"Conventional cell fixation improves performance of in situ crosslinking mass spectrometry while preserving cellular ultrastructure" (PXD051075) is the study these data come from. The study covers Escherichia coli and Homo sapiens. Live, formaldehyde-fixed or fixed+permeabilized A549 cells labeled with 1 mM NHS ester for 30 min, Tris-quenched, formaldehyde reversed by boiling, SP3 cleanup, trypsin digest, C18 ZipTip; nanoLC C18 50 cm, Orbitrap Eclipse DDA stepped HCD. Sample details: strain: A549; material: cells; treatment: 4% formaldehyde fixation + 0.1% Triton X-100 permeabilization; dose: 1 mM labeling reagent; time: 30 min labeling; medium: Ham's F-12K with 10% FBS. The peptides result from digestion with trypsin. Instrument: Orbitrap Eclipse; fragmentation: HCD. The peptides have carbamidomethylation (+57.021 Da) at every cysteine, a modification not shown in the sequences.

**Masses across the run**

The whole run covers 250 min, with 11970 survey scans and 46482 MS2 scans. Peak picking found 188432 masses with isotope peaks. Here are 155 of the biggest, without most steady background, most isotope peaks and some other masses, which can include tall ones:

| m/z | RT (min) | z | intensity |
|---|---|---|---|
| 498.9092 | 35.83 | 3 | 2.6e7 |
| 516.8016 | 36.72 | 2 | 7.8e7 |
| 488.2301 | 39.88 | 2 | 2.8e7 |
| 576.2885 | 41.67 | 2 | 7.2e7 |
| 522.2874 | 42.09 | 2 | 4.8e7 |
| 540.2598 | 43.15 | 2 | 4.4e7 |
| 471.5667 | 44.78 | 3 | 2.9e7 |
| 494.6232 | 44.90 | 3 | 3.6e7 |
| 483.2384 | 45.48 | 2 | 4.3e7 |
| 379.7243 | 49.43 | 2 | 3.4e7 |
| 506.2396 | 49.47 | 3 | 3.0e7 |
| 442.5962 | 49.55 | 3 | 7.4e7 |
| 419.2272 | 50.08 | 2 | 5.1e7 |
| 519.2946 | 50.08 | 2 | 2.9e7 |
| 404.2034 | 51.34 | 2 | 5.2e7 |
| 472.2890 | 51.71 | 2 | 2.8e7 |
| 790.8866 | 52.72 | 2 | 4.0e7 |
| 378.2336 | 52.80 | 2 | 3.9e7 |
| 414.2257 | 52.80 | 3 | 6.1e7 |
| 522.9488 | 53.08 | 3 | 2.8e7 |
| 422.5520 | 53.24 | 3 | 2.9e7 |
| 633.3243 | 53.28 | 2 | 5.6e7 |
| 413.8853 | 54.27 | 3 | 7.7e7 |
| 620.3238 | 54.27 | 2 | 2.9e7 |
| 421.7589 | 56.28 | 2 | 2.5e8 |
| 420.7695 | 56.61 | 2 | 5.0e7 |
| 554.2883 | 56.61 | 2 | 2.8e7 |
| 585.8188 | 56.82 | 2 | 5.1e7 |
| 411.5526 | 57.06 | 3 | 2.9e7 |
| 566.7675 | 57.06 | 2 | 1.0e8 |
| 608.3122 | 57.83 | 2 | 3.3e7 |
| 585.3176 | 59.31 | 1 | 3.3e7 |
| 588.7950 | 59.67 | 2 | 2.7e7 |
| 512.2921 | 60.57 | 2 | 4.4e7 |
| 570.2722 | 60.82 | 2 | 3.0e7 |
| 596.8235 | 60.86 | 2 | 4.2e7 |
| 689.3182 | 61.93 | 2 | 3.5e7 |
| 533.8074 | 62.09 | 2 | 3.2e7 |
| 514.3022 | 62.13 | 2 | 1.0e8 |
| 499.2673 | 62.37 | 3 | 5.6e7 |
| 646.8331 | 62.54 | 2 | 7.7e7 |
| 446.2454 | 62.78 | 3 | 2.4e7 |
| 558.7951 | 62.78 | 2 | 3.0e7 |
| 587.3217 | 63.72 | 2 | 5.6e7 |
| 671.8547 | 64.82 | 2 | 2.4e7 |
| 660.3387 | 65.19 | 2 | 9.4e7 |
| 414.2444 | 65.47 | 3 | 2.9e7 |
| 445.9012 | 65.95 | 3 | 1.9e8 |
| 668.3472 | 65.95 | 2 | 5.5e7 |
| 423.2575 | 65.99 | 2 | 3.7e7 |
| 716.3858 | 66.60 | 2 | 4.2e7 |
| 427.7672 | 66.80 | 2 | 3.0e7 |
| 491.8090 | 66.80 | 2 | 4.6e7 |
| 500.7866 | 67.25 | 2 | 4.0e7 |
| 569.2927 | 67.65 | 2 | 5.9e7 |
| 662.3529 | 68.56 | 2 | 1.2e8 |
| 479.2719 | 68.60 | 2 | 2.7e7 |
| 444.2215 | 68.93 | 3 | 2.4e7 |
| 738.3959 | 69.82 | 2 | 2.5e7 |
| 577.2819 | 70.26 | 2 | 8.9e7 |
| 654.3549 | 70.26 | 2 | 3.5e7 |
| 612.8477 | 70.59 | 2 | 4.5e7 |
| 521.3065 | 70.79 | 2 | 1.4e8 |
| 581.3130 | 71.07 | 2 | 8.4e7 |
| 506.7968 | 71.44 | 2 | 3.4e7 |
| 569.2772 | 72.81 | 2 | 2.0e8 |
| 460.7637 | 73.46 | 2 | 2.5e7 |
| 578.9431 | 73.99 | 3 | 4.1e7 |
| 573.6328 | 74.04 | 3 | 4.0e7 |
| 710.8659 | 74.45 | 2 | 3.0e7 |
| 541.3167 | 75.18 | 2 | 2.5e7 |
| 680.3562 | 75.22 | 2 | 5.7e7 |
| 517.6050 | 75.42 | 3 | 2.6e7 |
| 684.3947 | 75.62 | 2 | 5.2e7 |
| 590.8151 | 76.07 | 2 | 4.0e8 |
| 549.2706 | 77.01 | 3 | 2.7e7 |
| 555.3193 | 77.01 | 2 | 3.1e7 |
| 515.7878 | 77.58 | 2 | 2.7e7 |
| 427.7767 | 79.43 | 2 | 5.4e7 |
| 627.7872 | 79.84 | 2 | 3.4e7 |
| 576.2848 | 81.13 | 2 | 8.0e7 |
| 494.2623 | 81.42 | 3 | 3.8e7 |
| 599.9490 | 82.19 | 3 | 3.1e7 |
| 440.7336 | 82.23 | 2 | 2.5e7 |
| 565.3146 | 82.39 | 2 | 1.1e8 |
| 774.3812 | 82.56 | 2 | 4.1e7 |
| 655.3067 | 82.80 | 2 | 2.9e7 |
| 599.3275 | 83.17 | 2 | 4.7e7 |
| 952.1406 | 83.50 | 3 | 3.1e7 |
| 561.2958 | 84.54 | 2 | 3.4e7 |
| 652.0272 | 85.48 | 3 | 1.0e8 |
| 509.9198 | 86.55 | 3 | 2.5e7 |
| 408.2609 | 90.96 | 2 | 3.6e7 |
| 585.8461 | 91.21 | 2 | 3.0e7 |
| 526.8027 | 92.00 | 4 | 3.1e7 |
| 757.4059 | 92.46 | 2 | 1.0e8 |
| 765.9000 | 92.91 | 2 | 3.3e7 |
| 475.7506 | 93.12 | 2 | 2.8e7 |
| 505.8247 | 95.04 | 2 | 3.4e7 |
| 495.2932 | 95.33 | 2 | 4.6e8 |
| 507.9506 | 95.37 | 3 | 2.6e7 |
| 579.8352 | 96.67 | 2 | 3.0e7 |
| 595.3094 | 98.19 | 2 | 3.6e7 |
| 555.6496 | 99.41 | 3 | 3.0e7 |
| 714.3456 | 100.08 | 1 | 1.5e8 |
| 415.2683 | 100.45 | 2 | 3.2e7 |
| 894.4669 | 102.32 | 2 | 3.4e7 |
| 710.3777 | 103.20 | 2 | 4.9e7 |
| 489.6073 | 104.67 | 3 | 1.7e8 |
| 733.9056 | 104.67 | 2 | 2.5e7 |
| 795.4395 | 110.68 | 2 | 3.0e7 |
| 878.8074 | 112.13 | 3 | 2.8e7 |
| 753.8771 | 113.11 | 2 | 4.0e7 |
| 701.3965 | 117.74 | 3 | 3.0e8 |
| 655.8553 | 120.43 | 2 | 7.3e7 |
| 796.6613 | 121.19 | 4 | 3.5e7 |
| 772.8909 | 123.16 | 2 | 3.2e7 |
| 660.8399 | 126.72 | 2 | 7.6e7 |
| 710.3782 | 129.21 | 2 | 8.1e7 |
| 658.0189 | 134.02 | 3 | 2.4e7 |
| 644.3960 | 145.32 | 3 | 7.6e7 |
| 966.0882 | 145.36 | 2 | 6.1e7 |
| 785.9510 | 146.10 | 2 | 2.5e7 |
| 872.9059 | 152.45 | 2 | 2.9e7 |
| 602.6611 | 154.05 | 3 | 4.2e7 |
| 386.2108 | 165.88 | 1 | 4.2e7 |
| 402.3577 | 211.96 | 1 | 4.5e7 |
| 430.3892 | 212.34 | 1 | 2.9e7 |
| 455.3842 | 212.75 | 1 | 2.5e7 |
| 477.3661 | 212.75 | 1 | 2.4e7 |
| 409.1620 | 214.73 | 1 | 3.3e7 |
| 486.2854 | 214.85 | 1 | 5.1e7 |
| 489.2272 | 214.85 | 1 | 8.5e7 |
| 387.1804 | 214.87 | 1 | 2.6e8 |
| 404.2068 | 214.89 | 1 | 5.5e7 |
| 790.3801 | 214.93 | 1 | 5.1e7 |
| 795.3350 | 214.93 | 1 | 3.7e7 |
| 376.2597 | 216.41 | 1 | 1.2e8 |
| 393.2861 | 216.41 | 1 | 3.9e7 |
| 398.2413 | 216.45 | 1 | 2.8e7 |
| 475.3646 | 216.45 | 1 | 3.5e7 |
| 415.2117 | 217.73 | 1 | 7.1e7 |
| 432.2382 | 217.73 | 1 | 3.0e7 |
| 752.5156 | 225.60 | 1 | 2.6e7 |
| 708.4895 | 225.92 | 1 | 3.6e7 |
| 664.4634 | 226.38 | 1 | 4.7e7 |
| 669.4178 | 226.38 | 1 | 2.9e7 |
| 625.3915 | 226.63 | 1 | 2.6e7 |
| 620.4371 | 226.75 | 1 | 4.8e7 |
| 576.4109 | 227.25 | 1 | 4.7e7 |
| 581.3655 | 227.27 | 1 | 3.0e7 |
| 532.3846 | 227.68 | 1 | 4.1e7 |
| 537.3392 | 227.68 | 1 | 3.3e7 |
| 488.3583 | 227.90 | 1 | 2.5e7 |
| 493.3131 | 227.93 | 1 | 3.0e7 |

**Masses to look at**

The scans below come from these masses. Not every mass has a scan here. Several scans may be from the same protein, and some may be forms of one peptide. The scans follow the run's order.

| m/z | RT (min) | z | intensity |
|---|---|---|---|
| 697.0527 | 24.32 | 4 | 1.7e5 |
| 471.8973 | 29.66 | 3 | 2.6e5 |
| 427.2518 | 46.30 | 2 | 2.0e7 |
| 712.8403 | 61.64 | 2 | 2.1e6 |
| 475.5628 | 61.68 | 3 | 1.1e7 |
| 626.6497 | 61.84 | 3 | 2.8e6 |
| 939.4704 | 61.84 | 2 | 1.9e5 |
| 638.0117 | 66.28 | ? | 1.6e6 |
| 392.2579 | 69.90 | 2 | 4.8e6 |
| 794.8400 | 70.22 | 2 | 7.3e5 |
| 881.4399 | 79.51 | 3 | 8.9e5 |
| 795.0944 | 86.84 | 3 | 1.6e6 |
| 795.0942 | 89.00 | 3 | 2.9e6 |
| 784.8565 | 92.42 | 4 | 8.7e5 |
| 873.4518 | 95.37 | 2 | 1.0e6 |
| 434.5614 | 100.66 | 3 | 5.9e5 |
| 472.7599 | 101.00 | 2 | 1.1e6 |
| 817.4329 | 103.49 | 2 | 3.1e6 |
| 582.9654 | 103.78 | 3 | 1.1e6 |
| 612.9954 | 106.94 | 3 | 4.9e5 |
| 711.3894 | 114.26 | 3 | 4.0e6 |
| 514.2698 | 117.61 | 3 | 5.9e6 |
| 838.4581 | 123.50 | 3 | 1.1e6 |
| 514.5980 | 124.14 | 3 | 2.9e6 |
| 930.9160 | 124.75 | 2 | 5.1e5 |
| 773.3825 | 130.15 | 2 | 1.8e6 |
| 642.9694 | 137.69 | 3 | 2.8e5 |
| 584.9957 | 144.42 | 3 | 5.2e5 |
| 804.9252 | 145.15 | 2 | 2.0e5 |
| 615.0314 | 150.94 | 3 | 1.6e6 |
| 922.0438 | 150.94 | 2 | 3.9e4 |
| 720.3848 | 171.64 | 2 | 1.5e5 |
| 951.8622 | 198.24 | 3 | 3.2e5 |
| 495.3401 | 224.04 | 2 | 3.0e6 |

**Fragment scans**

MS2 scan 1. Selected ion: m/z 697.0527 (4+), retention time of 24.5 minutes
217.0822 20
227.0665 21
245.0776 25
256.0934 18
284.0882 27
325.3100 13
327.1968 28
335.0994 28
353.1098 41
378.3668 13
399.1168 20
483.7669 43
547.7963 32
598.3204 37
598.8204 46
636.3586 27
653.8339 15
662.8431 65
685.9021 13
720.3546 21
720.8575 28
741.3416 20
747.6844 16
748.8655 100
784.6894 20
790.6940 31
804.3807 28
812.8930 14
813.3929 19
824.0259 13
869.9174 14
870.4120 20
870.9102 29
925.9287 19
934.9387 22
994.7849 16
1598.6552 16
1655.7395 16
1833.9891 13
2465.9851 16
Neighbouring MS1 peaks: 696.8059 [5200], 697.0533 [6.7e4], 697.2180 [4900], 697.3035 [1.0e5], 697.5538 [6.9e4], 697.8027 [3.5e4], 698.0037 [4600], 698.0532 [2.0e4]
Fragment ions:
- 327.20: y5^2+
- 483.77: y8^2+
- 547.80: y9^2+
- 598.32: y10^2+
- 662.84: y11^2+
- 720.35: y12^2+
- 748.87: y13^2+
- 812.89: y14^2+
- 870.41: y15^2+
- 934.94: y16^2+
- 747.68: y19^3+
- 790.69: y20^3+
- 245.08: b2
- 636.36: y5-NH3
- 653.83: y11-H2O^2+
- 804.38: y14-NH3^2+
- 925.93: y16-H2O^2+
- 227.07: b2-H2O
- 284.09: b3-H2O
- 399.12: b4-NH3
- 217.08: a2
- 598.82: y10^2+ isotope
- 720.86: y12^2+ isotope
- 813.39: y14^2+ isotope
- 870.91: y15^2+ isotope
Best candidate: EDGNEEDKEN[Deamidated]QGDETQGQQPPQRR
Assignment confidence: 60%
Lower-ranked matches: EDGN[Deamidated]EEDKENQGDETQGQQPPQRR (30%)
The site of the modification is ambiguous.
From: Y-box-binding protein 1 (YBX1, P67809)

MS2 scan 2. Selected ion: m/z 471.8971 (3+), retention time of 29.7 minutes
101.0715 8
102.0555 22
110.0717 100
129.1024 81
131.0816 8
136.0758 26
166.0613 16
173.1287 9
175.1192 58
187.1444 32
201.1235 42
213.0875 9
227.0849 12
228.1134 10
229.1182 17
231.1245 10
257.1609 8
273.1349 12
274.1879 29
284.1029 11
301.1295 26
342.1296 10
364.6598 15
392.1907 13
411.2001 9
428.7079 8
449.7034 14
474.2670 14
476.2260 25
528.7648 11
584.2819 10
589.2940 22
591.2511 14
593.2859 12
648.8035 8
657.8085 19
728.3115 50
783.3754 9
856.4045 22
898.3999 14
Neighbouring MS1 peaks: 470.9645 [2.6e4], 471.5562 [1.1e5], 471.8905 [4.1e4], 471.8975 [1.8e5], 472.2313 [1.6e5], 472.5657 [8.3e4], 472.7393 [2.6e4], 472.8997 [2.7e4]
Fragment ions:
- 175.12: y1
- 476.23: y3
- 591.25: y4
- 728.31: y5
- 364.66: y5^2+
- 856.40: y6
- 428.71: y6^2+
- 528.76: y8^2+
- 593.29: y9^2+
- 657.81: y10^2+
- 229.12: b2
- 584.28: y9-H2O^2+
- 648.80: y10-H2O^2+
- 201.12: a2
- 102.06: immonium E
- 110.07: immonium H
Best candidate: VEETVKHDWDR
Assignment confidence: 99%
From: Thioredoxin reductase 1, cytoplasmic (TXNRD1, Q16881)

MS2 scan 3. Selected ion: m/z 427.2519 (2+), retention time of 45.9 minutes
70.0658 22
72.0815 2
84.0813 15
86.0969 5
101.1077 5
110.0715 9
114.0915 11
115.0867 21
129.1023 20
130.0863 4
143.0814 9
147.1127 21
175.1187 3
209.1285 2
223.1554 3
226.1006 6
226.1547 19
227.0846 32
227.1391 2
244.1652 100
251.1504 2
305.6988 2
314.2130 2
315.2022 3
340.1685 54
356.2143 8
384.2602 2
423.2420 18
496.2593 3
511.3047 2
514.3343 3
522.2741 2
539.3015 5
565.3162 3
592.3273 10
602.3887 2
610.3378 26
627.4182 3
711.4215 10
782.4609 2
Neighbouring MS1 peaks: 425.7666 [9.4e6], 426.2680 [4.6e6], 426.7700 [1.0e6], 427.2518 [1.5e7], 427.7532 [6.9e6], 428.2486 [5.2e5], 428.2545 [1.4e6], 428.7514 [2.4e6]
Fragment ions:
- 147.11: y1
- 244.17: y2
- 610.34: b5
- 129.10: y1-H2O
- 130.09: y1-NH3
- 226.15: y2-H2O
- 227.14: y2-NH3
- 592.33: b5-H2O
- 70.07: immonium P
- 72.08: immonium V
- 84.08: immonium K-NH3
- 86.10: immonium L/I
- 101.11: immonium K
- 110.07: immonium H
Best candidate: IIM[Oxidation]VHPK
Assignment confidence: 85%
From: Type 2 DNA topoisomerase 6 subunit B-like (TOP6BL, Q8N6T0)

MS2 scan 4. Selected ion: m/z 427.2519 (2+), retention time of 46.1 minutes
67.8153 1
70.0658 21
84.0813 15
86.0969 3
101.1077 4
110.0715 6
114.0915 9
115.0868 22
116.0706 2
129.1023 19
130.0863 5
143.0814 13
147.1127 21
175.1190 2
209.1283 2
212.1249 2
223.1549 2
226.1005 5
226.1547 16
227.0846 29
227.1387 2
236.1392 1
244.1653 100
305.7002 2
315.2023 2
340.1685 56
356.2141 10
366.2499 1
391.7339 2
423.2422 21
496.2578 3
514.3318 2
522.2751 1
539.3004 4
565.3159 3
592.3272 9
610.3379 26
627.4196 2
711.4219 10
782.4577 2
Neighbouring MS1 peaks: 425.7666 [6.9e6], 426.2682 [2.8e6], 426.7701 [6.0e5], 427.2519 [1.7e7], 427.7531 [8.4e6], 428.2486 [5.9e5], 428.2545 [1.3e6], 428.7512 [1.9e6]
Same precursor as scan 3 and at about the same time. The peaks in common include scan 3's b5, y1 and y2.
Fragment ions:
- 147.11: y1
- 244.17: y2
- 610.34: b5
- 129.10: y1-H2O
- 130.09: y1-NH3
- 226.15: y2-H2O
- 227.14: y2-NH3
- 592.33: b5-H2O
- 70.07: immonium P
- 84.08: immonium K-NH3
- 86.10: immonium L/I
- 101.11: immonium K
- 110.07: immonium H
Best candidate: IIM[Oxidation]VHPK
Assignment confidence: 90%
From: Type 2 DNA topoisomerase 6 subunit B-like (TOP6BL, Q8N6T0)

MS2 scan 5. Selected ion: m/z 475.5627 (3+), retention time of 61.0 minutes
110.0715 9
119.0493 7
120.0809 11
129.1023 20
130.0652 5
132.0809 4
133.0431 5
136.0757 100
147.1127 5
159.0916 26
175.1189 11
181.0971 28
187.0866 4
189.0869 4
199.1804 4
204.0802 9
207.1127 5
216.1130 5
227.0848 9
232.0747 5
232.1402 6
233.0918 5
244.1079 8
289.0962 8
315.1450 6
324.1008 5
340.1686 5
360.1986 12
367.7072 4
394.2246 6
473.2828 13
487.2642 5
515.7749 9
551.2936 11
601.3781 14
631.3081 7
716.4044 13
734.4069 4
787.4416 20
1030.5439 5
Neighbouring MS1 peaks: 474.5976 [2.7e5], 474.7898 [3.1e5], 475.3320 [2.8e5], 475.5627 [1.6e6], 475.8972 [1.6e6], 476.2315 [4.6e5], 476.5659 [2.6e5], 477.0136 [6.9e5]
Fragment ions:
- 175.12: y1
- 232.14: y2
- 360.20: y3
- 473.28: y4
- 601.38: y5
- 716.40: y6
- 787.44: y7
- 394.22: y7^2+
- 487.26: y8^2+
- 1030.54: y9
- 515.77: y9^2+
- 551.29: y10^2+
- 631.31: y11^2+
- 324.10: b2
- 204.08: CA-CO internal
- 216.11: GW-CO internal
- 232.07: CA internal
- 244.11: GW internal
- 289.10: CAG internal
- 315.15: AGW internal
- 133.04: immonium C(cam)
- 136.08: immonium Y
- 159.09: immonium W
Best candidate: YCAGWADKIQGR
Assignment confidence: 99%
From: Aldehyde dehydrogenase 1A1 (ALDH1A1, P00352)

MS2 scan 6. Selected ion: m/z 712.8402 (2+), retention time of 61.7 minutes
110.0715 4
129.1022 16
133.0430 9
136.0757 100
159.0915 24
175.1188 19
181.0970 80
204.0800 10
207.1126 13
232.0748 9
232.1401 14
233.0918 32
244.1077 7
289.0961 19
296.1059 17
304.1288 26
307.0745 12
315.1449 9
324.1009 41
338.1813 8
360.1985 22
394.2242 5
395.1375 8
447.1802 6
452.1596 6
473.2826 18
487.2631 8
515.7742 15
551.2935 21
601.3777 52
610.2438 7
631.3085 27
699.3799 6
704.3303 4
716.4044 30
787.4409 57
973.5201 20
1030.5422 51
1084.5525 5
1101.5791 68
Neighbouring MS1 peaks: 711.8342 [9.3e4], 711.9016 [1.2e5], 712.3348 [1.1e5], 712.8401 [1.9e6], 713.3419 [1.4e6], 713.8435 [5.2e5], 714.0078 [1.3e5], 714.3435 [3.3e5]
The same neutral mass as scan 5, in a different charge state. The peaks in common include scan 5's y6, y7, y7^2+, y8^2+, y9, y9^2+, y10^2+ and y11^2+.
Fragment ions:
- 175.12: y1
- 232.14: y2
- 360.20: y3
- 473.28: y4
- 601.38: y5
- 716.40: y6
- 787.44: y7
- 394.22: y7^2+
- 973.52: y8
- 487.26: y8^2+
- 1030.54: y9
- 515.77: y9^2+
- 1101.58: y10
- 551.29: y10^2+
- 631.31: y11^2+
- 324.10: b2
- 395.14: b3
- 452.16: b4
- 699.38: y6-NH3
- 1084.55: y10-NH3
- 296.11: a2
- 704.33: precursor-NH3^2+
- 204.08: CA-CO internal
- 232.07: CA internal
- 244.11: GW internal
- 289.10: CAG internal
- 315.14: AGW internal
- 133.04: immonium C(cam)
- 136.08: immonium Y
- 159.09: immonium W
Best candidate: YCAGWADKIQGR
Assignment confidence: 99%
From: Aldehyde dehydrogenase 1A1 (ALDH1A1, P00352)

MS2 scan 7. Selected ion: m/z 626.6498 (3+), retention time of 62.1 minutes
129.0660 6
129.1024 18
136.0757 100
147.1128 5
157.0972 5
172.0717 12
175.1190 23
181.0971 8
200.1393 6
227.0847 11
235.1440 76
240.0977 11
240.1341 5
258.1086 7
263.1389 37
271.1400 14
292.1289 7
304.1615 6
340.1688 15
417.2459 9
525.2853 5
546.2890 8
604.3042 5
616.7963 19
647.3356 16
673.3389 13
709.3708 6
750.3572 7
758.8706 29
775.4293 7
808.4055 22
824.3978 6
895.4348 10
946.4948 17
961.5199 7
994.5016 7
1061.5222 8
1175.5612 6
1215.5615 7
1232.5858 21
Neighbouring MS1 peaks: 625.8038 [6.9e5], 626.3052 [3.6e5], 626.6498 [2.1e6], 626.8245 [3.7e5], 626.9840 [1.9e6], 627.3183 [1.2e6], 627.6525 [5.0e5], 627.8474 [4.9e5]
Fragment ions:
- 175.12: y1
- 304.16: y2
- 417.25: y3
- 546.29: y4
- 647.34: y5
- 775.43: y6
- 946.49: y8
- 1061.52: y9
- 1175.56: y10
- 1232.59: y11
- 616.80: y11^2+
- 673.34: y12^2+
- 758.87: y14^2+
- 808.41: y15^2+
- 263.14: b2
- 1215.56: y11-NH3
- 750.36: y14-NH3^2+
- 235.14: a2
- 129.10: VG-CO internal
- 157.10: VG internal
- 172.07: GN internal
- 271.14: VGN internal
- 136.08: immonium Y
Best candidate: VYVGNLGNN[Deamidated]GNKTELER
Assignment confidence: 98%
From: Serine/arginine-rich splicing factor 3 (SRSF3, P84103)

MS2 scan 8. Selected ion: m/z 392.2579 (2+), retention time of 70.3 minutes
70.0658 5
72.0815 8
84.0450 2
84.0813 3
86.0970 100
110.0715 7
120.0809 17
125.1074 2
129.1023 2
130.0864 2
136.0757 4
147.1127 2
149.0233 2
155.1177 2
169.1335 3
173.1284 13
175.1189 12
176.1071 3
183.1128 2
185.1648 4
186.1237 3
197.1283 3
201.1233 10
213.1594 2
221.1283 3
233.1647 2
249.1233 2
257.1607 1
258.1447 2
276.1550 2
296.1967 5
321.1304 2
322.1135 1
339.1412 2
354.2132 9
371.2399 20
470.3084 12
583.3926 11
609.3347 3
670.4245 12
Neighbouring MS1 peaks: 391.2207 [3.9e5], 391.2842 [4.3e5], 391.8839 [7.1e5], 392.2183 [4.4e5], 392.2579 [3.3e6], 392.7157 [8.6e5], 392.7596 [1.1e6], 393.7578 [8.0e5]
Fragment ions:
- 175.12: y1
- 371.24: y3
- 470.31: y4
- 583.39: y5
- 670.42: y6
- 201.12: b2
- 257.16: y2-NH3
- 354.21: y3-NH3
- 183.11: b2-H2O
- 296.20: b3-H2O
- 173.13: a2
- 169.13: VP-CO internal
- 185.16: IV-CO internal
- 197.13: VP internal
- 213.16: IV internal
- 70.07: immonium P
- 72.08: immonium V
- 86.10: immonium L/I
Best candidate: LSIVPVR
Assignment confidence: 99%
From: Small ribosomal subunit protein uS5 (RPS2, P15880)

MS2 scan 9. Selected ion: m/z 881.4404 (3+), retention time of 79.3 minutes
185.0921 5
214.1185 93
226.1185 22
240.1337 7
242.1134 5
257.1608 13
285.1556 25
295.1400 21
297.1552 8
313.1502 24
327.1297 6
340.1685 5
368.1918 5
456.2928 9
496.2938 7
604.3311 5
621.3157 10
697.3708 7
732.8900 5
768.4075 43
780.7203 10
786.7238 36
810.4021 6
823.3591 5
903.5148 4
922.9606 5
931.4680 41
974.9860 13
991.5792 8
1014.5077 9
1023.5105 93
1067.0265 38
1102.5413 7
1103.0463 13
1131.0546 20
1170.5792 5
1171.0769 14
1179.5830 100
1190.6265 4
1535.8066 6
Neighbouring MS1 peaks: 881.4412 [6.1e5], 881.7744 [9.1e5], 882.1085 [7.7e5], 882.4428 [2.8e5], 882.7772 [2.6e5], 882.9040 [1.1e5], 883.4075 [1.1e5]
Fragment ions:
- 456.29: y4
- 991.58: y10
- 496.29: y10^2+
- 604.33: y12^2+
- 697.37: y13^2+
- 732.89: y14^2+
- 1535.81: y15
- 768.41: y15^2+
- 931.47: y19^2+
- 974.99: y20^2+
- 1023.51: y21^2+
- 1067.03: y22^2+
- 1102.54: y23^2+
- 1131.05: y24^2+
- 1179.58: y25^2+
- 810.40: y26^3+
- 214.12: b3
- 285.16: b4
- 903.51: y9-NH3
- 1190.63: y12-NH3
- 922.96: y19-NH3^2+
- 1014.51: y21-H2O^2+
- 1170.58: y25-H2O^2+
- 1171.08: y25-NH3^2+
- 257.16: a4
- 185.09: SP internal
- 226.12: APG internal
- 240.13: AAP internal
- 242.11: SPG internal
- 297.16: AAPG internal
- 313.15: PGAS internal
- 327.13: PGGD internal
- 1103.05: y23^2+ isotope
Best candidate: AAAAPGASPSPGGDAAWSEAGPGPRPLAR
Assignment confidence: 99%
From: DNA mismatch repair protein Msh6 (MSH6, P52701)

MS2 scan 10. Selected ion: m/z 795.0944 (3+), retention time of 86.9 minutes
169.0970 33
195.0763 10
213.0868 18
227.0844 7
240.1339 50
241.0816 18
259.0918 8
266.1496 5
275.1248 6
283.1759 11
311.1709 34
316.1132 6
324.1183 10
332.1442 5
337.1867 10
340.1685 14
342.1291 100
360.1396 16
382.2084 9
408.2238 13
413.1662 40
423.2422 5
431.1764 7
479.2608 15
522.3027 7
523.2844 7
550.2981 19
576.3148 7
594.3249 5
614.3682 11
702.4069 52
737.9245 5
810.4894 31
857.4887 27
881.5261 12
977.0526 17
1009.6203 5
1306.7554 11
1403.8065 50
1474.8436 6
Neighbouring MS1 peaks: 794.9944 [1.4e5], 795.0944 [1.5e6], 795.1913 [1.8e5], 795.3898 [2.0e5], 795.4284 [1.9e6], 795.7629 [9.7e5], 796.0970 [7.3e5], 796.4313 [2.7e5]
Fragment ions: no assignments
Best candidate: no reliable match

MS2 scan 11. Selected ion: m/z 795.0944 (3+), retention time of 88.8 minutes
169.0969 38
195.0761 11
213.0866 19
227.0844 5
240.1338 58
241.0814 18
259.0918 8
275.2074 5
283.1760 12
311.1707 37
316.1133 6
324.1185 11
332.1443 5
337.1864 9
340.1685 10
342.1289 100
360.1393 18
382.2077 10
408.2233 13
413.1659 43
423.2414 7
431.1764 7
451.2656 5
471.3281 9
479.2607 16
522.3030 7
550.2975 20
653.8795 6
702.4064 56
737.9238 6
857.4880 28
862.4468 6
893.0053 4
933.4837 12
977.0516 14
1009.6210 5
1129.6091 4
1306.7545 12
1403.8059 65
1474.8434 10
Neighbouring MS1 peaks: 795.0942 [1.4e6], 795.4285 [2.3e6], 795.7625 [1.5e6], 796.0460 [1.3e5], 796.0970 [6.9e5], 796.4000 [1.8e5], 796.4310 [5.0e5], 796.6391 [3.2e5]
Fragment ions:
- 275.21: y2
- 451.27: b4
- 522.30: b5
Best candidate: HLLSAGDGEVKAWLWAEMLKK as its M+1 isotope
Assignment confidence: 55%
From: THO complex subunit 6 (THOC6, Q86W42), if the peptide is right

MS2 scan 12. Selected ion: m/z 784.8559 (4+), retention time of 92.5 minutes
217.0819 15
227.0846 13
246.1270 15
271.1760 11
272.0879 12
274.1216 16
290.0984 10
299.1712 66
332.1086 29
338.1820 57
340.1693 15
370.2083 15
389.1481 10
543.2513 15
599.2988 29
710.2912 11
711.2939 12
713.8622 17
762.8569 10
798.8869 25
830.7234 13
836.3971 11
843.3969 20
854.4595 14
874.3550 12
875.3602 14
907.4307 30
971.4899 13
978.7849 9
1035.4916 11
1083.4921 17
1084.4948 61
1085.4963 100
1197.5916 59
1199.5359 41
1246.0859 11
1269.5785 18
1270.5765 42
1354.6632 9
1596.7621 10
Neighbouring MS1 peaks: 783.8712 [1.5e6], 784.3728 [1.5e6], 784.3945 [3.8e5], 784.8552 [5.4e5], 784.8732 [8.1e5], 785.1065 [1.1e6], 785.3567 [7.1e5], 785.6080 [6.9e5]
Fragment ions:
- 338.18: y2
- 843.40: y6
- 971.49: y7
- 1197.59: y9
- 599.30: y9^2+
- 1596.76: y13
- 798.89: y13^2+
- 1035.49: y17^2+
- 830.72: y20^3+
- 978.78: y24^3+
- 290.10: b3
- 272.09: b3-H2O
- 332.11: DSE internal
- 389.15: DIC internal
Best candidate: SDSEDICLFTKDEPNSTPEKTEQFYR
Assignment confidence: 90%
From: Ribosomal L1 domain-containing protein 1 (RSL1D1, O76021)
Further peaks fit a co-eluting peptide: NALANPLYCPDYR (2+, m/z 783.87): b3 299.17, b4 370.21, y5 710.29, y8 1083.49

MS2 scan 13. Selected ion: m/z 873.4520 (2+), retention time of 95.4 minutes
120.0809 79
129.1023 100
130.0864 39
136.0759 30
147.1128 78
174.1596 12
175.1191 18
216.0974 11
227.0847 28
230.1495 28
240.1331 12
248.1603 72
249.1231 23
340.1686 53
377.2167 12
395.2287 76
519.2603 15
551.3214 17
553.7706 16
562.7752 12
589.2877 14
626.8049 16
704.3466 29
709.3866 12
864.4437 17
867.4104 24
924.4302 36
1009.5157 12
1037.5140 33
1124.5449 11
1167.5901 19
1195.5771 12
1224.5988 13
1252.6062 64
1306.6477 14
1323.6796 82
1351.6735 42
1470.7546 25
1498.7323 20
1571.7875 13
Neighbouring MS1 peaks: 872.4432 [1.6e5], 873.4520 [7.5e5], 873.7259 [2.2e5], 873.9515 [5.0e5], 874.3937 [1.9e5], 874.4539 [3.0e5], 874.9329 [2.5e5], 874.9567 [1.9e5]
Fragment ions:
- 147.11: y1
- 248.16: y2
- 395.23: y3
- 551.32: y5
- 709.39: y7
- 704.35: b6
- 867.41: b7
- 924.43: b8
- 1037.51: b9
- 519.26: b9^2+
- 1124.54: b10
- 562.78: b10^2+
- 1195.58: b11
- 1252.61: b12
- 626.80: b12^2+
- 1351.67: b13
- 1498.73: b14
- 129.10: y1-H2O
- 130.09: y1-NH3
- 230.15: y2-H2O
- 377.22: y3-H2O
- 1571.79: y15-H2O
- 553.77: b10-H2O^2+
- 589.29: b11-H2O^2+
- 1009.52: a9
- 1167.59: a11
- 1323.68: a13
- 1470.75: a14
- 864.44: precursor-H2O^2+
- 216.10: NT internal
- 249.12: TF internal
- 120.08: immonium F
- 136.08: immonium Y
Best candidate: RANNTFYGLSAGVFTK
Assignment confidence: 99%
From: Aldehyde dehydrogenase 1A1 (ALDH1A1, P00352)

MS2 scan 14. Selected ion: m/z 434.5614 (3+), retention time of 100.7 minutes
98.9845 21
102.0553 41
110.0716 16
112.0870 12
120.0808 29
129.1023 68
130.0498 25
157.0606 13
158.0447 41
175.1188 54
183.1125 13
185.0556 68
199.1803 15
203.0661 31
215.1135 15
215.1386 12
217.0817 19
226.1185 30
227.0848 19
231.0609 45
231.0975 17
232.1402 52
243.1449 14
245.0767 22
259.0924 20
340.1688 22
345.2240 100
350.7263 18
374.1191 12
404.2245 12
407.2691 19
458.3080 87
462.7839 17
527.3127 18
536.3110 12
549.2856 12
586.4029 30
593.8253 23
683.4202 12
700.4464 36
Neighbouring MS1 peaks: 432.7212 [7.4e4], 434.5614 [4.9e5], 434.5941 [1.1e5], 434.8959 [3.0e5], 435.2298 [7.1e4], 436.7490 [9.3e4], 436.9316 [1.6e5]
Fragment ions:
- 175.12: y1
- 232.14: y2
- 345.22: y3
- 458.31: y4
- 586.40: y5
- 700.45: y6
- 350.73: y6^2+
- 407.27: y7^2+
- 536.31: y9^2+
- 593.83: y10^2+
- 231.06: b2
- 215.11: y2-NH3
- 683.42: y6-NH3
- 462.78: y8-H2O^2+
- 203.07: a2
- 217.08: DE-CO internal
- 231.10: EE-CO internal
- 243.14: NK internal
- 245.08: DE internal
- 259.09: EE internal
- 374.12: DEE internal
- 102.06: immonium E
- 112.09: immonium R-NH3
Best candidate: N[Deamidated]DEELNKLLGR
Assignment confidence: 99%
From: Histone H2A type 1-B/E (H2AC4, P04908) (or a close relative)

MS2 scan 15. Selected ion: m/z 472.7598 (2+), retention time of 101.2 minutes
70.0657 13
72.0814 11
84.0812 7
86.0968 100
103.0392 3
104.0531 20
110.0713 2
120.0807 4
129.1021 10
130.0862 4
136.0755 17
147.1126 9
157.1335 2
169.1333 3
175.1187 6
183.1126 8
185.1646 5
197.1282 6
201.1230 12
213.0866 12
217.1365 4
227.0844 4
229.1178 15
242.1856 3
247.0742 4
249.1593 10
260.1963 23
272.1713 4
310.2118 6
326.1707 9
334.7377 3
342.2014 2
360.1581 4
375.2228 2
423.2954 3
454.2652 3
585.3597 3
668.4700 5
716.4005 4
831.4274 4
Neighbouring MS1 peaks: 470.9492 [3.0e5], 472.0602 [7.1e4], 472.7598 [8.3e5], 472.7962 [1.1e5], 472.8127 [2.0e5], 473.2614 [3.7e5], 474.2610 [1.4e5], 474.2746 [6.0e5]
Fragment ions:
- 147.11: y1
- 260.20: y2
- 375.22: y3
- 585.36: y5
- 716.40: y6
- 831.43: y7
- 229.12: b2
- 360.16: b3
- 129.10: y1-H2O
- 130.09: y1-NH3
- 242.19: y2-H2O
- 454.27: y4-H2O
- 201.12: a2
- 213.09: PD internal
- 247.07: DM internal
- 326.17: IPD internal
- 70.07: immonium P
- 84.08: immonium K-NH3
- 86.10: immonium L/I
- 104.05: immonium M
Best candidate: LDMIPDLK
Assignment confidence: 99%
From: Myoferlin (MYOF, Q9NZM1)

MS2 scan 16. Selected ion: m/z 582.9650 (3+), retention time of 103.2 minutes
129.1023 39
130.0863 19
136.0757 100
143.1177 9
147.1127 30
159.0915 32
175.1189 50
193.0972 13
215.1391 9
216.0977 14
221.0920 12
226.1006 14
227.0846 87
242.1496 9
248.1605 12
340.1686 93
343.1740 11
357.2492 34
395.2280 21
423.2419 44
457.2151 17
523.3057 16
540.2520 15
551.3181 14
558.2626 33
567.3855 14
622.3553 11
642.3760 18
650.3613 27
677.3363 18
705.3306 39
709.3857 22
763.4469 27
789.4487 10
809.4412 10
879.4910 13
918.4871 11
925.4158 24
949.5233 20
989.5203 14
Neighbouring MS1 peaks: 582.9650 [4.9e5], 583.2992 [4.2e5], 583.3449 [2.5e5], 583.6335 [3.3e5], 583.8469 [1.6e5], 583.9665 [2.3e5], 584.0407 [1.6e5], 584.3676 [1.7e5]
Relative to scan 13, this peptide measures about 0.98 Da heavier. Shared peaks include that scan's y1, y2, y3, y5 and y7. Moved by the same mass: scan 13's b6 to 705.33, b8 to 925.42.
Fragment ions:
- 147.11: y1
- 248.16: y2
- 395.23: y3
- 551.32: y5
- 622.36: y6
- 709.39: y7
- 879.49: y9
- 343.17: b3
- 457.22: b4
- 558.26: b5
- 705.33: b6
- 925.42: b8
- 129.10: y1-H2O
- 130.09: y1-NH3
- 540.25: b5-H2O
- 677.34: a6
- 216.10: SAG internal
- 136.08: immonium Y
Best candidate: RAN[Deamidated]NTFYGLSAGVFTK
Assignment confidence: 75%
Lower-ranked matches: RANN[Deamidated]TFYGLSAGVFTK (15%)
The site of the modification is ambiguous.
From: Aldehyde dehydrogenase 1A1 (ALDH1A1, P00352)

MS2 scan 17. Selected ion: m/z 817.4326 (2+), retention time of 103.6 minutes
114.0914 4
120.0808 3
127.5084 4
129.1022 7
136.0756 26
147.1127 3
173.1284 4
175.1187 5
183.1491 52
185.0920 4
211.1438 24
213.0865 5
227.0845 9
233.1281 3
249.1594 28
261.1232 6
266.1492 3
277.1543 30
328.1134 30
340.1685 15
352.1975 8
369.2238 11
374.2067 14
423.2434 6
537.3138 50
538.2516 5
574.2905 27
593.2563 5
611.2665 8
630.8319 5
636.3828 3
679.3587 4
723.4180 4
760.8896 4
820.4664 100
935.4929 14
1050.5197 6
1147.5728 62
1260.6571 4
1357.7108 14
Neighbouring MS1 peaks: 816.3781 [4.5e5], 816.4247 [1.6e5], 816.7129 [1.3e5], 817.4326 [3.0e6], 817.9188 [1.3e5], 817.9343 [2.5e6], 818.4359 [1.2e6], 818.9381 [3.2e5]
Fragment ions:
- 175.12: y1
- 369.22: y3
- 537.31: y5
- 636.38: y6
- 723.42: y7
- 820.47: y8
- 935.49: y9
- 1050.52: y10
- 1147.57: y11
- 574.29: y11^2+
- 1260.66: y12
- 630.83: y12^2+
- 1357.71: y13
- 679.36: y13^2+
- 760.89: y14^2+
- 277.15: b2
- 374.21: b3
- 352.20: y3-NH3
- 249.16: a2
- 183.15: PL-CO internal
- 185.09: PS internal
- 211.14: PL internal
- 213.09: PD internal
- 233.13: YP-CO internal
- 261.12: YP internal
- 266.15: PAP internal
- 328.11: PDD internal
- 538.25: PLPDD internal
- 611.27: PDDPSV internal
- 136.08: immonium Y
Best candidate: IYPLPDDPSVPAPPR
Assignment confidence: 99%
From: Myoferlin (MYOF, Q9NZM1)

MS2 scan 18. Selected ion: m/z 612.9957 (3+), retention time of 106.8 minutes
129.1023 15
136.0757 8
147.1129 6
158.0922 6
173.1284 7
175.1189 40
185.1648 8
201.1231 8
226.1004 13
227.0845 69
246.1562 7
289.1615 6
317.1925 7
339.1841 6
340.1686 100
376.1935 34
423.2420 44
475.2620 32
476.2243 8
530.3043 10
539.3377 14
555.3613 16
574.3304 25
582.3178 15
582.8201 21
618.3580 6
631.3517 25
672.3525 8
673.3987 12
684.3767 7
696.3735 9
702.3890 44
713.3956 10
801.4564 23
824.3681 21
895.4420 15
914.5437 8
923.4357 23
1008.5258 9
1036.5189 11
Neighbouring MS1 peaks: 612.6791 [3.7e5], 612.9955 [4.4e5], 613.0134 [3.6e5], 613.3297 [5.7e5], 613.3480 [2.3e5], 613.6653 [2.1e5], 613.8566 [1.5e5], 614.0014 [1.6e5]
Fragment ions:
- 175.12: y1
- 246.16: y2
- 317.19: y3
- 530.30: y5
- 631.35: y6
- 702.39: y7
- 801.46: y8
- 914.54: y9
- 476.22: b4
- 824.37: b8
- 923.44: b9
- 1036.52: b10
- 158.09: y1-NH3
- 684.38: y7-H2O
- 895.44: a9
- 1008.53: a10
Best candidate: GFRN[Deamidated]GSFGVLVATNVAAR
Assignment confidence: 95%
From: Nucleolar RNA helicase 2 (DDX21, Q9NR30)

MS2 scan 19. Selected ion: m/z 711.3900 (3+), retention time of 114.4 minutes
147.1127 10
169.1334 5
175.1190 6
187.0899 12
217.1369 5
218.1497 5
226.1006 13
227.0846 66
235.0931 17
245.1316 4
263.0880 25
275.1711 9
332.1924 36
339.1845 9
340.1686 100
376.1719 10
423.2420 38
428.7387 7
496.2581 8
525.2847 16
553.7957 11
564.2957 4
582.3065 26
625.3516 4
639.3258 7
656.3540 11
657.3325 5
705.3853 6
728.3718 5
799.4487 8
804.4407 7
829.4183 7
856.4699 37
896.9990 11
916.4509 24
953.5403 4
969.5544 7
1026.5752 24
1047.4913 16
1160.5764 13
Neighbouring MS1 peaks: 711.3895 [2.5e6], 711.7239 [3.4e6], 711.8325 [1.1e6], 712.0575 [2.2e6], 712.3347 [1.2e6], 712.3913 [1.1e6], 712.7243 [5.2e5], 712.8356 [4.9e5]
Fragment ions:
- 147.11: y1
- 856.47: y7
- 428.74: y7^2+
- 1026.58: y9
- 897.00: y15^2+
- 340.17: b3
- 553.80: b9^2+
- 226.10: b4-H2O^2+
- 705.39: precursor-H2O^3+
Best candidate: TTHELKWPILGQLFFSSK
Assignment confidence: 55%
From: U3 small nucleolar RNA-associated protein 25 homolog (UTP25, Q68CQ4), if the peptide is right

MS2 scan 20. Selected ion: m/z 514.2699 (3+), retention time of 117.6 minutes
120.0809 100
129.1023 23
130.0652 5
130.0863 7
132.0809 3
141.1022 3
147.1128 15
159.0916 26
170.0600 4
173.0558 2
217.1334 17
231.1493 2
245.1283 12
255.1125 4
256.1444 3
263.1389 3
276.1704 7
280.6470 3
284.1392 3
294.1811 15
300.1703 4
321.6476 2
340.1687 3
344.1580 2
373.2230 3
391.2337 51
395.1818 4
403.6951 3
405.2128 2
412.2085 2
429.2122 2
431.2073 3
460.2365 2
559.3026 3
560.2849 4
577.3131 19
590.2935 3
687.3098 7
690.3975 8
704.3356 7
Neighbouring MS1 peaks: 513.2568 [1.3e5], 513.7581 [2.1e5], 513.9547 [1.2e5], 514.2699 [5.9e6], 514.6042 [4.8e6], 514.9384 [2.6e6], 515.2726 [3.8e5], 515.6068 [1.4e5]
Fragment ions:
- 147.11: y1
- 294.18: y2
- 391.23: y3
- 577.31: y4
- 690.40: y5
- 276.17: b2
- 405.21: b3
- 590.29: b5
- 704.34: b6
- 129.10: y1-H2O
- 130.09: y1-NH3
- 373.22: y3-H2O
- 559.30: y4-H2O
- 560.28: y4-NH3
- 280.65: y4-NH3^2+
- 687.31: b6-NH3
- 344.16: b6-NH3^2+
- 217.13: PF-CO internal
- 245.13: PF internal
- 256.14: WP-CO internal
- 284.14: WP internal
- 300.17: LW internal
- 431.21: WPF internal
- 120.08: immonium F
- 159.09: immonium W
Best candidate: FKEANNFLWPFK
Assignment confidence: 99%
From: Large ribosomal subunit protein uL30 (RPL7, P18124)

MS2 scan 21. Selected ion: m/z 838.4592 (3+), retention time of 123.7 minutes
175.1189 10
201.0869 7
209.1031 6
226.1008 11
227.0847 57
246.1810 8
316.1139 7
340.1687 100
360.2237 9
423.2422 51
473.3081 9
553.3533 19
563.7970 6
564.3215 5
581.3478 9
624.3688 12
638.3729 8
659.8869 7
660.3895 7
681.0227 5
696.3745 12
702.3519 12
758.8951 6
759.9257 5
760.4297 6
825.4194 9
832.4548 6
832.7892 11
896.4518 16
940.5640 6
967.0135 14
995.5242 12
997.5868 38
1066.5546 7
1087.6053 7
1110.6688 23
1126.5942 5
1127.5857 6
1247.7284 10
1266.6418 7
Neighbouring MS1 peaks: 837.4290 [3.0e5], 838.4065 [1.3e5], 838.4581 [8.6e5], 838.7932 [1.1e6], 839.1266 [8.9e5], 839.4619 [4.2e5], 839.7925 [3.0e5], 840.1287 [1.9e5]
Fragment ions:
- 175.12: y1
- 896.45: y7
- 995.52: y8
- 1066.55: y9
- 660.39: b11^2+
- 759.93: b13^2+
- 832.45: precursor-H2O^3+
- 832.79: precursor-NH3^3+
- 760.43: b13^2+ isotope
Best candidate: DLKITDIIIFFQAVCR[Deamidated]GYLAR
Assignment confidence: 35%
From: Myosin-10 (MYH10, P35580), if the peptide is right

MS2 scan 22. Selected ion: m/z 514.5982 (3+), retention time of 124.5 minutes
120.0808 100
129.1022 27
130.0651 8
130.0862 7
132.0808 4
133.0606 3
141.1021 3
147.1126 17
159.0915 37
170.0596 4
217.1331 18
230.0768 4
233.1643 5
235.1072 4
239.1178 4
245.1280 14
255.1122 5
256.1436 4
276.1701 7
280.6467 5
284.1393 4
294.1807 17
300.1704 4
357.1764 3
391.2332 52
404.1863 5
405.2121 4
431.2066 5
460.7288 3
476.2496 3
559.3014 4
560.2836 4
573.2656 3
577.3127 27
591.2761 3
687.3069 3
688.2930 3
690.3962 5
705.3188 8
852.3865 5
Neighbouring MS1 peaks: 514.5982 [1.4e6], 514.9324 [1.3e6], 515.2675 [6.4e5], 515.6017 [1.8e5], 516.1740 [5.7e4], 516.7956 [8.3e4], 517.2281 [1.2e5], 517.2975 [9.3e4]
Compared with scan 20, the neutral mass is about 0.98 Da heavier. The peaks in common include scan 20's b2, b3, y1, y2, y3, y4 and y5. Moved by the same mass: scan 20's b5 to 591.28, b6 to 705.32.
Fragment ions:
- 147.11: y1
- 294.18: y2
- 391.23: y3
- 577.31: y4
- 690.40: y5
- 276.17: b2
- 405.21: b3
- 476.25: b4
- 591.28: b5
- 705.32: b6
- 852.39: b7
- 129.10: y1-H2O
- 130.09: y1-NH3
- 559.30: y4-H2O
- 560.28: y4-NH3
- 280.65: y4-NH3^2+
- 573.27: b5-H2O
- 687.31: b6-H2O
- 688.29: b6-NH3
- 217.13: PF-CO internal
- 230.08: N[Deamidated]N internal
- 245.13: PF internal
- 256.14: WP-CO internal
- 284.14: WP internal
- 300.17: LW internal
- 431.21: WPF internal
- 120.08: immonium F
- 159.09: immonium W
Best candidate: FKEAN[Deamidated]NFLWPFK
Assignment confidence: 90%
Lower-ranked matches: FKEANN[Deamidated]FLWPFK (5%)
The site of the modification is ambiguous.
From: Large ribosomal subunit protein uL30 (RPL7, P18124)

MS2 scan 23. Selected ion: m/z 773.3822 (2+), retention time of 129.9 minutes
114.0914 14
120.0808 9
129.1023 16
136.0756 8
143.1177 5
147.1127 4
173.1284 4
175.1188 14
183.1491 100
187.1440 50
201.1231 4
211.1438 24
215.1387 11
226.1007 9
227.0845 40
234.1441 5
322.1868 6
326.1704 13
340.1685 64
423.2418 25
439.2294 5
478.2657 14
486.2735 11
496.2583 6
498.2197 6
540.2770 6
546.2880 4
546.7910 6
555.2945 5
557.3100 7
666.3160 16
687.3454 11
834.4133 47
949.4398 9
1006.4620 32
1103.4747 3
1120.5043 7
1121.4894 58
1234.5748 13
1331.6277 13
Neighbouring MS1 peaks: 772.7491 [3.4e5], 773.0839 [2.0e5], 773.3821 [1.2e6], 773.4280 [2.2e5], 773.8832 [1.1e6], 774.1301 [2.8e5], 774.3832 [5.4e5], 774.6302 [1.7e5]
Fragment ions:
- 175.12: y1
- 439.23: y3
- 540.28: y4
- 687.35: y5
- 834.41: y6
- 949.44: y7
- 1006.46: y8
- 1121.49: y9
- 1234.57: y10
- 1331.63: y11
- 666.32: y11^2+
- 215.14: b2
- 1103.47: y9-H2O
- 187.14: a2
- 183.15: IP-CO internal
- 211.14: IP internal
- 326.17: PID internal
- 498.22: PIDGN[Deamidated] internal
- 120.08: immonium F
- 136.08: immonium Y
Best candidate: TIPIDGN[Deamidated]FFTYTR
Assignment confidence: 99%
From: Aldehyde dehydrogenase 1A1 (ALDH1A1, P00352)

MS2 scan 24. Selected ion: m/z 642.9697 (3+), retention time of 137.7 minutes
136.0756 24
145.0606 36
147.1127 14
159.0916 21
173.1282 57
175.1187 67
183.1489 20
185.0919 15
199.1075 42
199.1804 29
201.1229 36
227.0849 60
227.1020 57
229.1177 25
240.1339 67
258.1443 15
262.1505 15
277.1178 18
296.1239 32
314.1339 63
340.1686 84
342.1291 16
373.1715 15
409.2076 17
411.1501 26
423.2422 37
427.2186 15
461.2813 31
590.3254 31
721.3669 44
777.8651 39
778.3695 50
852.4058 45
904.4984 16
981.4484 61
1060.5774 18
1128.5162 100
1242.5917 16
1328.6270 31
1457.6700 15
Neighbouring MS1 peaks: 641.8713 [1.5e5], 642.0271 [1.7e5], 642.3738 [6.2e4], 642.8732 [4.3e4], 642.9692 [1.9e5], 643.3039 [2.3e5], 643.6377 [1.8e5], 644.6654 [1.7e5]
Fragment ions:
- 175.12: y1
- 461.28: y4
- 590.33: y5
- 721.37: y6
- 852.41: y7
- 981.45: y8
- 1128.52: y9
- 1328.63: y11
- 1457.67: y12
- 777.87: y13^2+
- 145.06: b2
- 258.14: b3
- 373.17: b4
- 240.13: b3-H2O
- 173.13: SL-CO internal
- 199.11: PE-CO internal
- 201.12: SL internal
- 227.10: PE internal
- 229.12: LD internal
- 277.12: FE internal
- 296.12: PES-H2O internal
- 314.13: PES internal
- 342.13: DPE internal
- 427.22: PESI internal
- 778.37: y13^2+ isotope
Best candidate: GSLDPESIFEMMETGKR
Assignment confidence: 99%
From: Exosome complex component RRP42 (EXOSC7, Q15024)

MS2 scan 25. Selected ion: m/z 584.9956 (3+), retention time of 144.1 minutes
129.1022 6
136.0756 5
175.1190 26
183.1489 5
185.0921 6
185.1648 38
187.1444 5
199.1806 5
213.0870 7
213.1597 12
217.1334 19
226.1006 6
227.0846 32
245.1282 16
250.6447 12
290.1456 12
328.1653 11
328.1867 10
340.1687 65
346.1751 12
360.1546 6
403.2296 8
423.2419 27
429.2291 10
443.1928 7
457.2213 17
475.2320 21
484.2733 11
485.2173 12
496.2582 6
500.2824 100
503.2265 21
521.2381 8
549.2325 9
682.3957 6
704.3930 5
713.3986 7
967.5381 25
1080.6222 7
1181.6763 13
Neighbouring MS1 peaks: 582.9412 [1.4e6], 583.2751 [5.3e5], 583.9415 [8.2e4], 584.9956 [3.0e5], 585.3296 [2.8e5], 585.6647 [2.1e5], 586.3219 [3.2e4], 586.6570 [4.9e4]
Fragment ions:
- 175.12: y1
- 457.22: b4
- 967.54: b9
- 484.27: b9^2+
- 1080.62: b10
- 1181.68: b11
- 328.19: y6-H2O^2+
Best candidate: NGERVNLIALTPDGKR
Assignment confidence: 90%
From: Protein YdeP (ydeP, Q8XAX1, Escherichia coli)

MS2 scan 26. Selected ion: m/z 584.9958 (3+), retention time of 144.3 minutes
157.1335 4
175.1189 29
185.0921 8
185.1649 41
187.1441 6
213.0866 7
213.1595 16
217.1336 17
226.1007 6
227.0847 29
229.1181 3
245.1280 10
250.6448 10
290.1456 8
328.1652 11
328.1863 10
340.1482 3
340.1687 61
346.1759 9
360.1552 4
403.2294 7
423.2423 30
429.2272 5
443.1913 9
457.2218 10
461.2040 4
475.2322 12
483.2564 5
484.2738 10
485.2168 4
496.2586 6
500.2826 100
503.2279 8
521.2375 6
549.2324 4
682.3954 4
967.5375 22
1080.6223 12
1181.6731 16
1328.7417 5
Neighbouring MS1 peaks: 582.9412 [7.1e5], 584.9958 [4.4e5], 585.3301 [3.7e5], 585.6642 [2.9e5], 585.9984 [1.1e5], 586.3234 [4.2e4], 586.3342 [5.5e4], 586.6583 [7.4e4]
Same precursor as scan 25 and at about the same time. Shared peaks include scan 25's b4, b9, b9^2+, b10, b11 and y1.
Fragment ions:
- 175.12: y1
- 457.22: b4
- 967.54: b9
- 484.27: b9^2+
- 1080.62: b10
- 1181.67: b11
- 328.19: y6-H2O^2+
Best candidate: NGERVNLIALTPDGKR
Assignment confidence: 90%
From: Protein YdeP (ydeP, Q8XAX1, Escherichia coli)

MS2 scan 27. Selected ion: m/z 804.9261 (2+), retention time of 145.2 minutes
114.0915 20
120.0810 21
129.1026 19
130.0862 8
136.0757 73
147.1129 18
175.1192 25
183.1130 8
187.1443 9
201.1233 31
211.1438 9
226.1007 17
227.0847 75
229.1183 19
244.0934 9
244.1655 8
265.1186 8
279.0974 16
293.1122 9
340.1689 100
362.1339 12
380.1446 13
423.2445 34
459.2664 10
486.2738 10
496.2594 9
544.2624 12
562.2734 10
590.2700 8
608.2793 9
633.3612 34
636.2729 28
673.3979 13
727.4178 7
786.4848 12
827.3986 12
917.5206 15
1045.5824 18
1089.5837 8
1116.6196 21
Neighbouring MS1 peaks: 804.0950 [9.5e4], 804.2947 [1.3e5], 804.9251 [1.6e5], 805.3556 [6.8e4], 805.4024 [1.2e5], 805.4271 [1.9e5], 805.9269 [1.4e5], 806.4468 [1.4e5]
Fragment ions:
- 175.12: y1
- 459.27: y4
- 673.40: y6
- 786.48: y7
- 917.52: y8
- 1045.58: y9
- 1116.62: y10
- 279.10: b2
- 380.14: b3
- 362.13: b3-H2O
- 136.08: immonium Y
Best candidate: YDTLAQMLTLGNIR
Assignment confidence: 99%
From: tRNA (adenine(58)-N(1))-methyltransferase non-catalytic subunit TRM6 (TRMT6, Q9UJA5)

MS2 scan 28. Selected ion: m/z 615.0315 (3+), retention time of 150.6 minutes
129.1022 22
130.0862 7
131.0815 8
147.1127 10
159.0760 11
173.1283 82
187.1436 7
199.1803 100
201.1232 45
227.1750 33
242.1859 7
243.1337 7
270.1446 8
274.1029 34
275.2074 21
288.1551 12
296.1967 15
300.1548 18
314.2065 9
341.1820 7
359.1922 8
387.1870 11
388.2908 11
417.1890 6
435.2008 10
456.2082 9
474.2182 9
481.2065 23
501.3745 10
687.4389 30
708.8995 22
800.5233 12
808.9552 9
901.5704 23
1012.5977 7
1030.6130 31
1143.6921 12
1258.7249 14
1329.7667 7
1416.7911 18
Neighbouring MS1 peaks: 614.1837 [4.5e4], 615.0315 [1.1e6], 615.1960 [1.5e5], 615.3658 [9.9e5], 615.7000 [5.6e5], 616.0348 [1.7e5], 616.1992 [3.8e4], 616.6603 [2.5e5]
Fragment ions:
- 147.11: y1
- 275.21: y2
- 388.29: y3
- 501.37: y4
- 687.44: y6
- 800.52: y7
- 901.57: y8
- 1030.61: y9
- 1143.69: y10
- 1258.72: y11
- 1329.77: y12
- 1416.79: y13
- 708.90: y13^2+
- 808.96: y15^2+
- 227.18: b2
- 314.21: b3
- 129.10: y1-H2O
- 130.09: y1-NH3
- 1012.60: y9-H2O
- 296.20: b3-H2O
- 199.18: a2
- 131.08: SA-CO internal
- 159.08: SA internal
- 173.13: LS-CO internal
- 201.12: LS internal
- 242.19: LK internal
- 243.13: IE internal
- 270.14: SIS-H2O internal
- 274.10: SAD internal
- 288.16: SIS internal
- 300.15: ADI internal
- 359.19: SISA internal
- 387.19: ISAD internal
Best candidate: ILSISADIETIGEILKK
Assignment confidence: 99%
From: Heterogeneous nuclear ribonucleoprotein K (HNRNPK, P61978)

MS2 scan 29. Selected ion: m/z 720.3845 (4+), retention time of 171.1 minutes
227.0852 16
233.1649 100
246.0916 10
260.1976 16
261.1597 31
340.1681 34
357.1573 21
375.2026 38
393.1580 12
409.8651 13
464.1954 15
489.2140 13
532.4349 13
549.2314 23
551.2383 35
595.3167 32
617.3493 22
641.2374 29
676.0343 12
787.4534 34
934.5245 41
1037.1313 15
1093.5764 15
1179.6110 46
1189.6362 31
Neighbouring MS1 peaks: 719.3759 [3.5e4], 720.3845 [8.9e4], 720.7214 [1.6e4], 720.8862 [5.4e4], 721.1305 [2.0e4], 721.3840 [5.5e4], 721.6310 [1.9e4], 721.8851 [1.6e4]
Fragment ions:
- 260.20: y2
- 617.35: y5
- 787.45: y7
- 934.52: y8
- 1179.61: y10
- 375.20: FIN internal
- 393.16: NMF internal
- 464.20: NMFA internal
Best candidate: DFVSEAYLITLGKFINMFAVLDELK as its M+2 isotope
Assignment confidence: 30%
Lower-ranked matches: DFVSEAYLLTLGKFINMFAVLDELK as its M+2 isotope (30%)
Mass alone cannot separate the I and L versions.
From: Cytoplasmic FMR1-interacting protein 1 (CYFIP1, Q7L576) (or a close relative), if the peptide is right

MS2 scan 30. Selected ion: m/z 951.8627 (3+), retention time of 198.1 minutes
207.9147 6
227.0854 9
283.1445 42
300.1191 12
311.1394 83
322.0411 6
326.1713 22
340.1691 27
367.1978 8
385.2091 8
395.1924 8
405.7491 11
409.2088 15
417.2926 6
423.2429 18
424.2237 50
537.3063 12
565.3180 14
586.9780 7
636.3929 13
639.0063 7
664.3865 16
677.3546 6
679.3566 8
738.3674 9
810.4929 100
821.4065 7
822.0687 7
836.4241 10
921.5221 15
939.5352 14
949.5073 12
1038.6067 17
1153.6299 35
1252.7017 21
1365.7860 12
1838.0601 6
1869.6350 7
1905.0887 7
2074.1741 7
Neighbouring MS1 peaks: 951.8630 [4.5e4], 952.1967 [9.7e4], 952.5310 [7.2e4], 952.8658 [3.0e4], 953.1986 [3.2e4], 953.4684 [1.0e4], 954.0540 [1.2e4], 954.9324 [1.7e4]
Fragment ions: no assignments
Best candidate: unknown

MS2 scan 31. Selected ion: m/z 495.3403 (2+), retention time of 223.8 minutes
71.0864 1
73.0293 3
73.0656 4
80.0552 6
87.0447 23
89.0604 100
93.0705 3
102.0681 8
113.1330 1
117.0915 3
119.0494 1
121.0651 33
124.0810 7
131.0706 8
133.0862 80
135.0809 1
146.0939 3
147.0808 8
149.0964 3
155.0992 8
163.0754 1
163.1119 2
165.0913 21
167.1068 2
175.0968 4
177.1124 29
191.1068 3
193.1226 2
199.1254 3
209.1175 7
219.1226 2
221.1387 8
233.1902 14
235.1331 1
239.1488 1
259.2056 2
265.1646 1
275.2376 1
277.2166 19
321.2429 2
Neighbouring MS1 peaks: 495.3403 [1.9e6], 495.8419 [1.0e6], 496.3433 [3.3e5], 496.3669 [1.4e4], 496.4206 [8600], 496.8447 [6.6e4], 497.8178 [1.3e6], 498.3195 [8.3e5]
Fragment ions: no assignments
Best candidate: unidentified

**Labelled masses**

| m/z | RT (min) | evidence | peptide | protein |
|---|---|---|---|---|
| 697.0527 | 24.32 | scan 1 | EDGNEEDKEN[Deamidated]QGDETQGQQPPQRR (site uncertain) | YBX1 |
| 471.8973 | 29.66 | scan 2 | VEETVKHDWDR | TXNRD1 |
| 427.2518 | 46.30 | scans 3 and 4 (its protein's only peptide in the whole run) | IIM[Oxidation]VHPK | TOP6BL (rests on one peptide) |
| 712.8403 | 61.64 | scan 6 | YCAGWADKIQGR | ALDH1A1 |
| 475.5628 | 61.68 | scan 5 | YCAGWADKIQGR | ALDH1A1 |
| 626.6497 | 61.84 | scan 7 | VYVGNLGNN[Deamidated]GNKTELER | SRSF3 |
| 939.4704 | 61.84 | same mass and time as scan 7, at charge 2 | VYVGNLGNN[Deamidated]GNKTELER | SRSF3 |
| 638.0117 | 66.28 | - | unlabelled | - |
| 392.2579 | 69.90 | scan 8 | LSIVPVR | RPS2 |
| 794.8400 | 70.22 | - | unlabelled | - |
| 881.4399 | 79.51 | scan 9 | AAAAPGASPSPGGDAAWSEAGPGPRPLAR | MSH6 |
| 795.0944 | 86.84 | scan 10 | unlabelled | - |
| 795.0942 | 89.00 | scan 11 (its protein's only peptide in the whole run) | HLLSAGDGEVKAWLWAEMLKK as its M+1 isotope (uncertain) | THOC6, if the peptide is right (rests on one peptide) |
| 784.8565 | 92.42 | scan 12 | SDSEDICLFTKDEPNSTPEKTEQFYR | RSL1D1 |
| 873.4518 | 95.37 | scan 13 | RANNTFYGLSAGVFTK | ALDH1A1 |
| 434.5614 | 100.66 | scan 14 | N[Deamidated]DEELNKLLGR | H2AC4 (or a close relative) |
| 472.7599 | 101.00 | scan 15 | LDMIPDLK | MYOF |
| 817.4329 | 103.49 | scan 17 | IYPLPDDPSVPAPPR | MYOF |
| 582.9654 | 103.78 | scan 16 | RAN[Deamidated]NTFYGLSAGVFTK (site uncertain) | ALDH1A1 |
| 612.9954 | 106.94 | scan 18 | GFRN[Deamidated]GSFGVLVATNVAAR | DDX21 |
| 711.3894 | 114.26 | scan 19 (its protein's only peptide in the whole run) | TTHELKWPILGQLFFSSK (uncertain) | UTP25, if the peptide is right (rests on one peptide) |
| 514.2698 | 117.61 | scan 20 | FKEANNFLWPFK | RPL7 |
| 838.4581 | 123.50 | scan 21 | DLKITDIIIFFQAVCR[Deamidated]GYLAR (only a guess) | MYH10, if the peptide is right |
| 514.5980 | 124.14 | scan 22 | FKEAN[Deamidated]NFLWPFK (site uncertain) | RPL7 |
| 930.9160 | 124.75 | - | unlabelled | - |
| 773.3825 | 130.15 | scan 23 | TIPIDGN[Deamidated]FFTYTR | ALDH1A1 |
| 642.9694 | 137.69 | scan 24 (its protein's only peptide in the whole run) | GSLDPESIFEMMETGKR | EXOSC7 (rests on one peptide) |
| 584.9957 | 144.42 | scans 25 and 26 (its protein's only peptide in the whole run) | NGERVNLIALTPDGKR | ydeP (rests on one peptide) |
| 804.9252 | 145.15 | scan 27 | YDTLAQMLTLGNIR | TRMT6 |
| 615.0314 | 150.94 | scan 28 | ILSISADIETIGEILKK | HNRNPK |
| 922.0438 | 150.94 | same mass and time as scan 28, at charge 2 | ILSISADIETIGEILKK | HNRNPK |
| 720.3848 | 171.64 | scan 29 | DFVSEAYLITLGKFINMFAVLDELK as its M+2 isotope (only a guess) | CYFIP1 (or a close relative), if the peptide is right |
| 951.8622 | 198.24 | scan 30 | unlabelled | - |
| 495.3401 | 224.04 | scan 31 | unlabelled | - |

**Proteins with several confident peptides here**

- Scans 5, 6, 13, 16 and 23: 3 peptides of Aldehyde dehydrogenase 1A1 (ALDH1A1, P00352). These scans cover residues 132-156 and 420-435 of its 501 residues.
- Scans 15 and 17: 2 peptides of Myoferlin (MYOF, Q9NZM1). These scans cover residues 1526-1540 and 1921-1928 of its 2061 residues.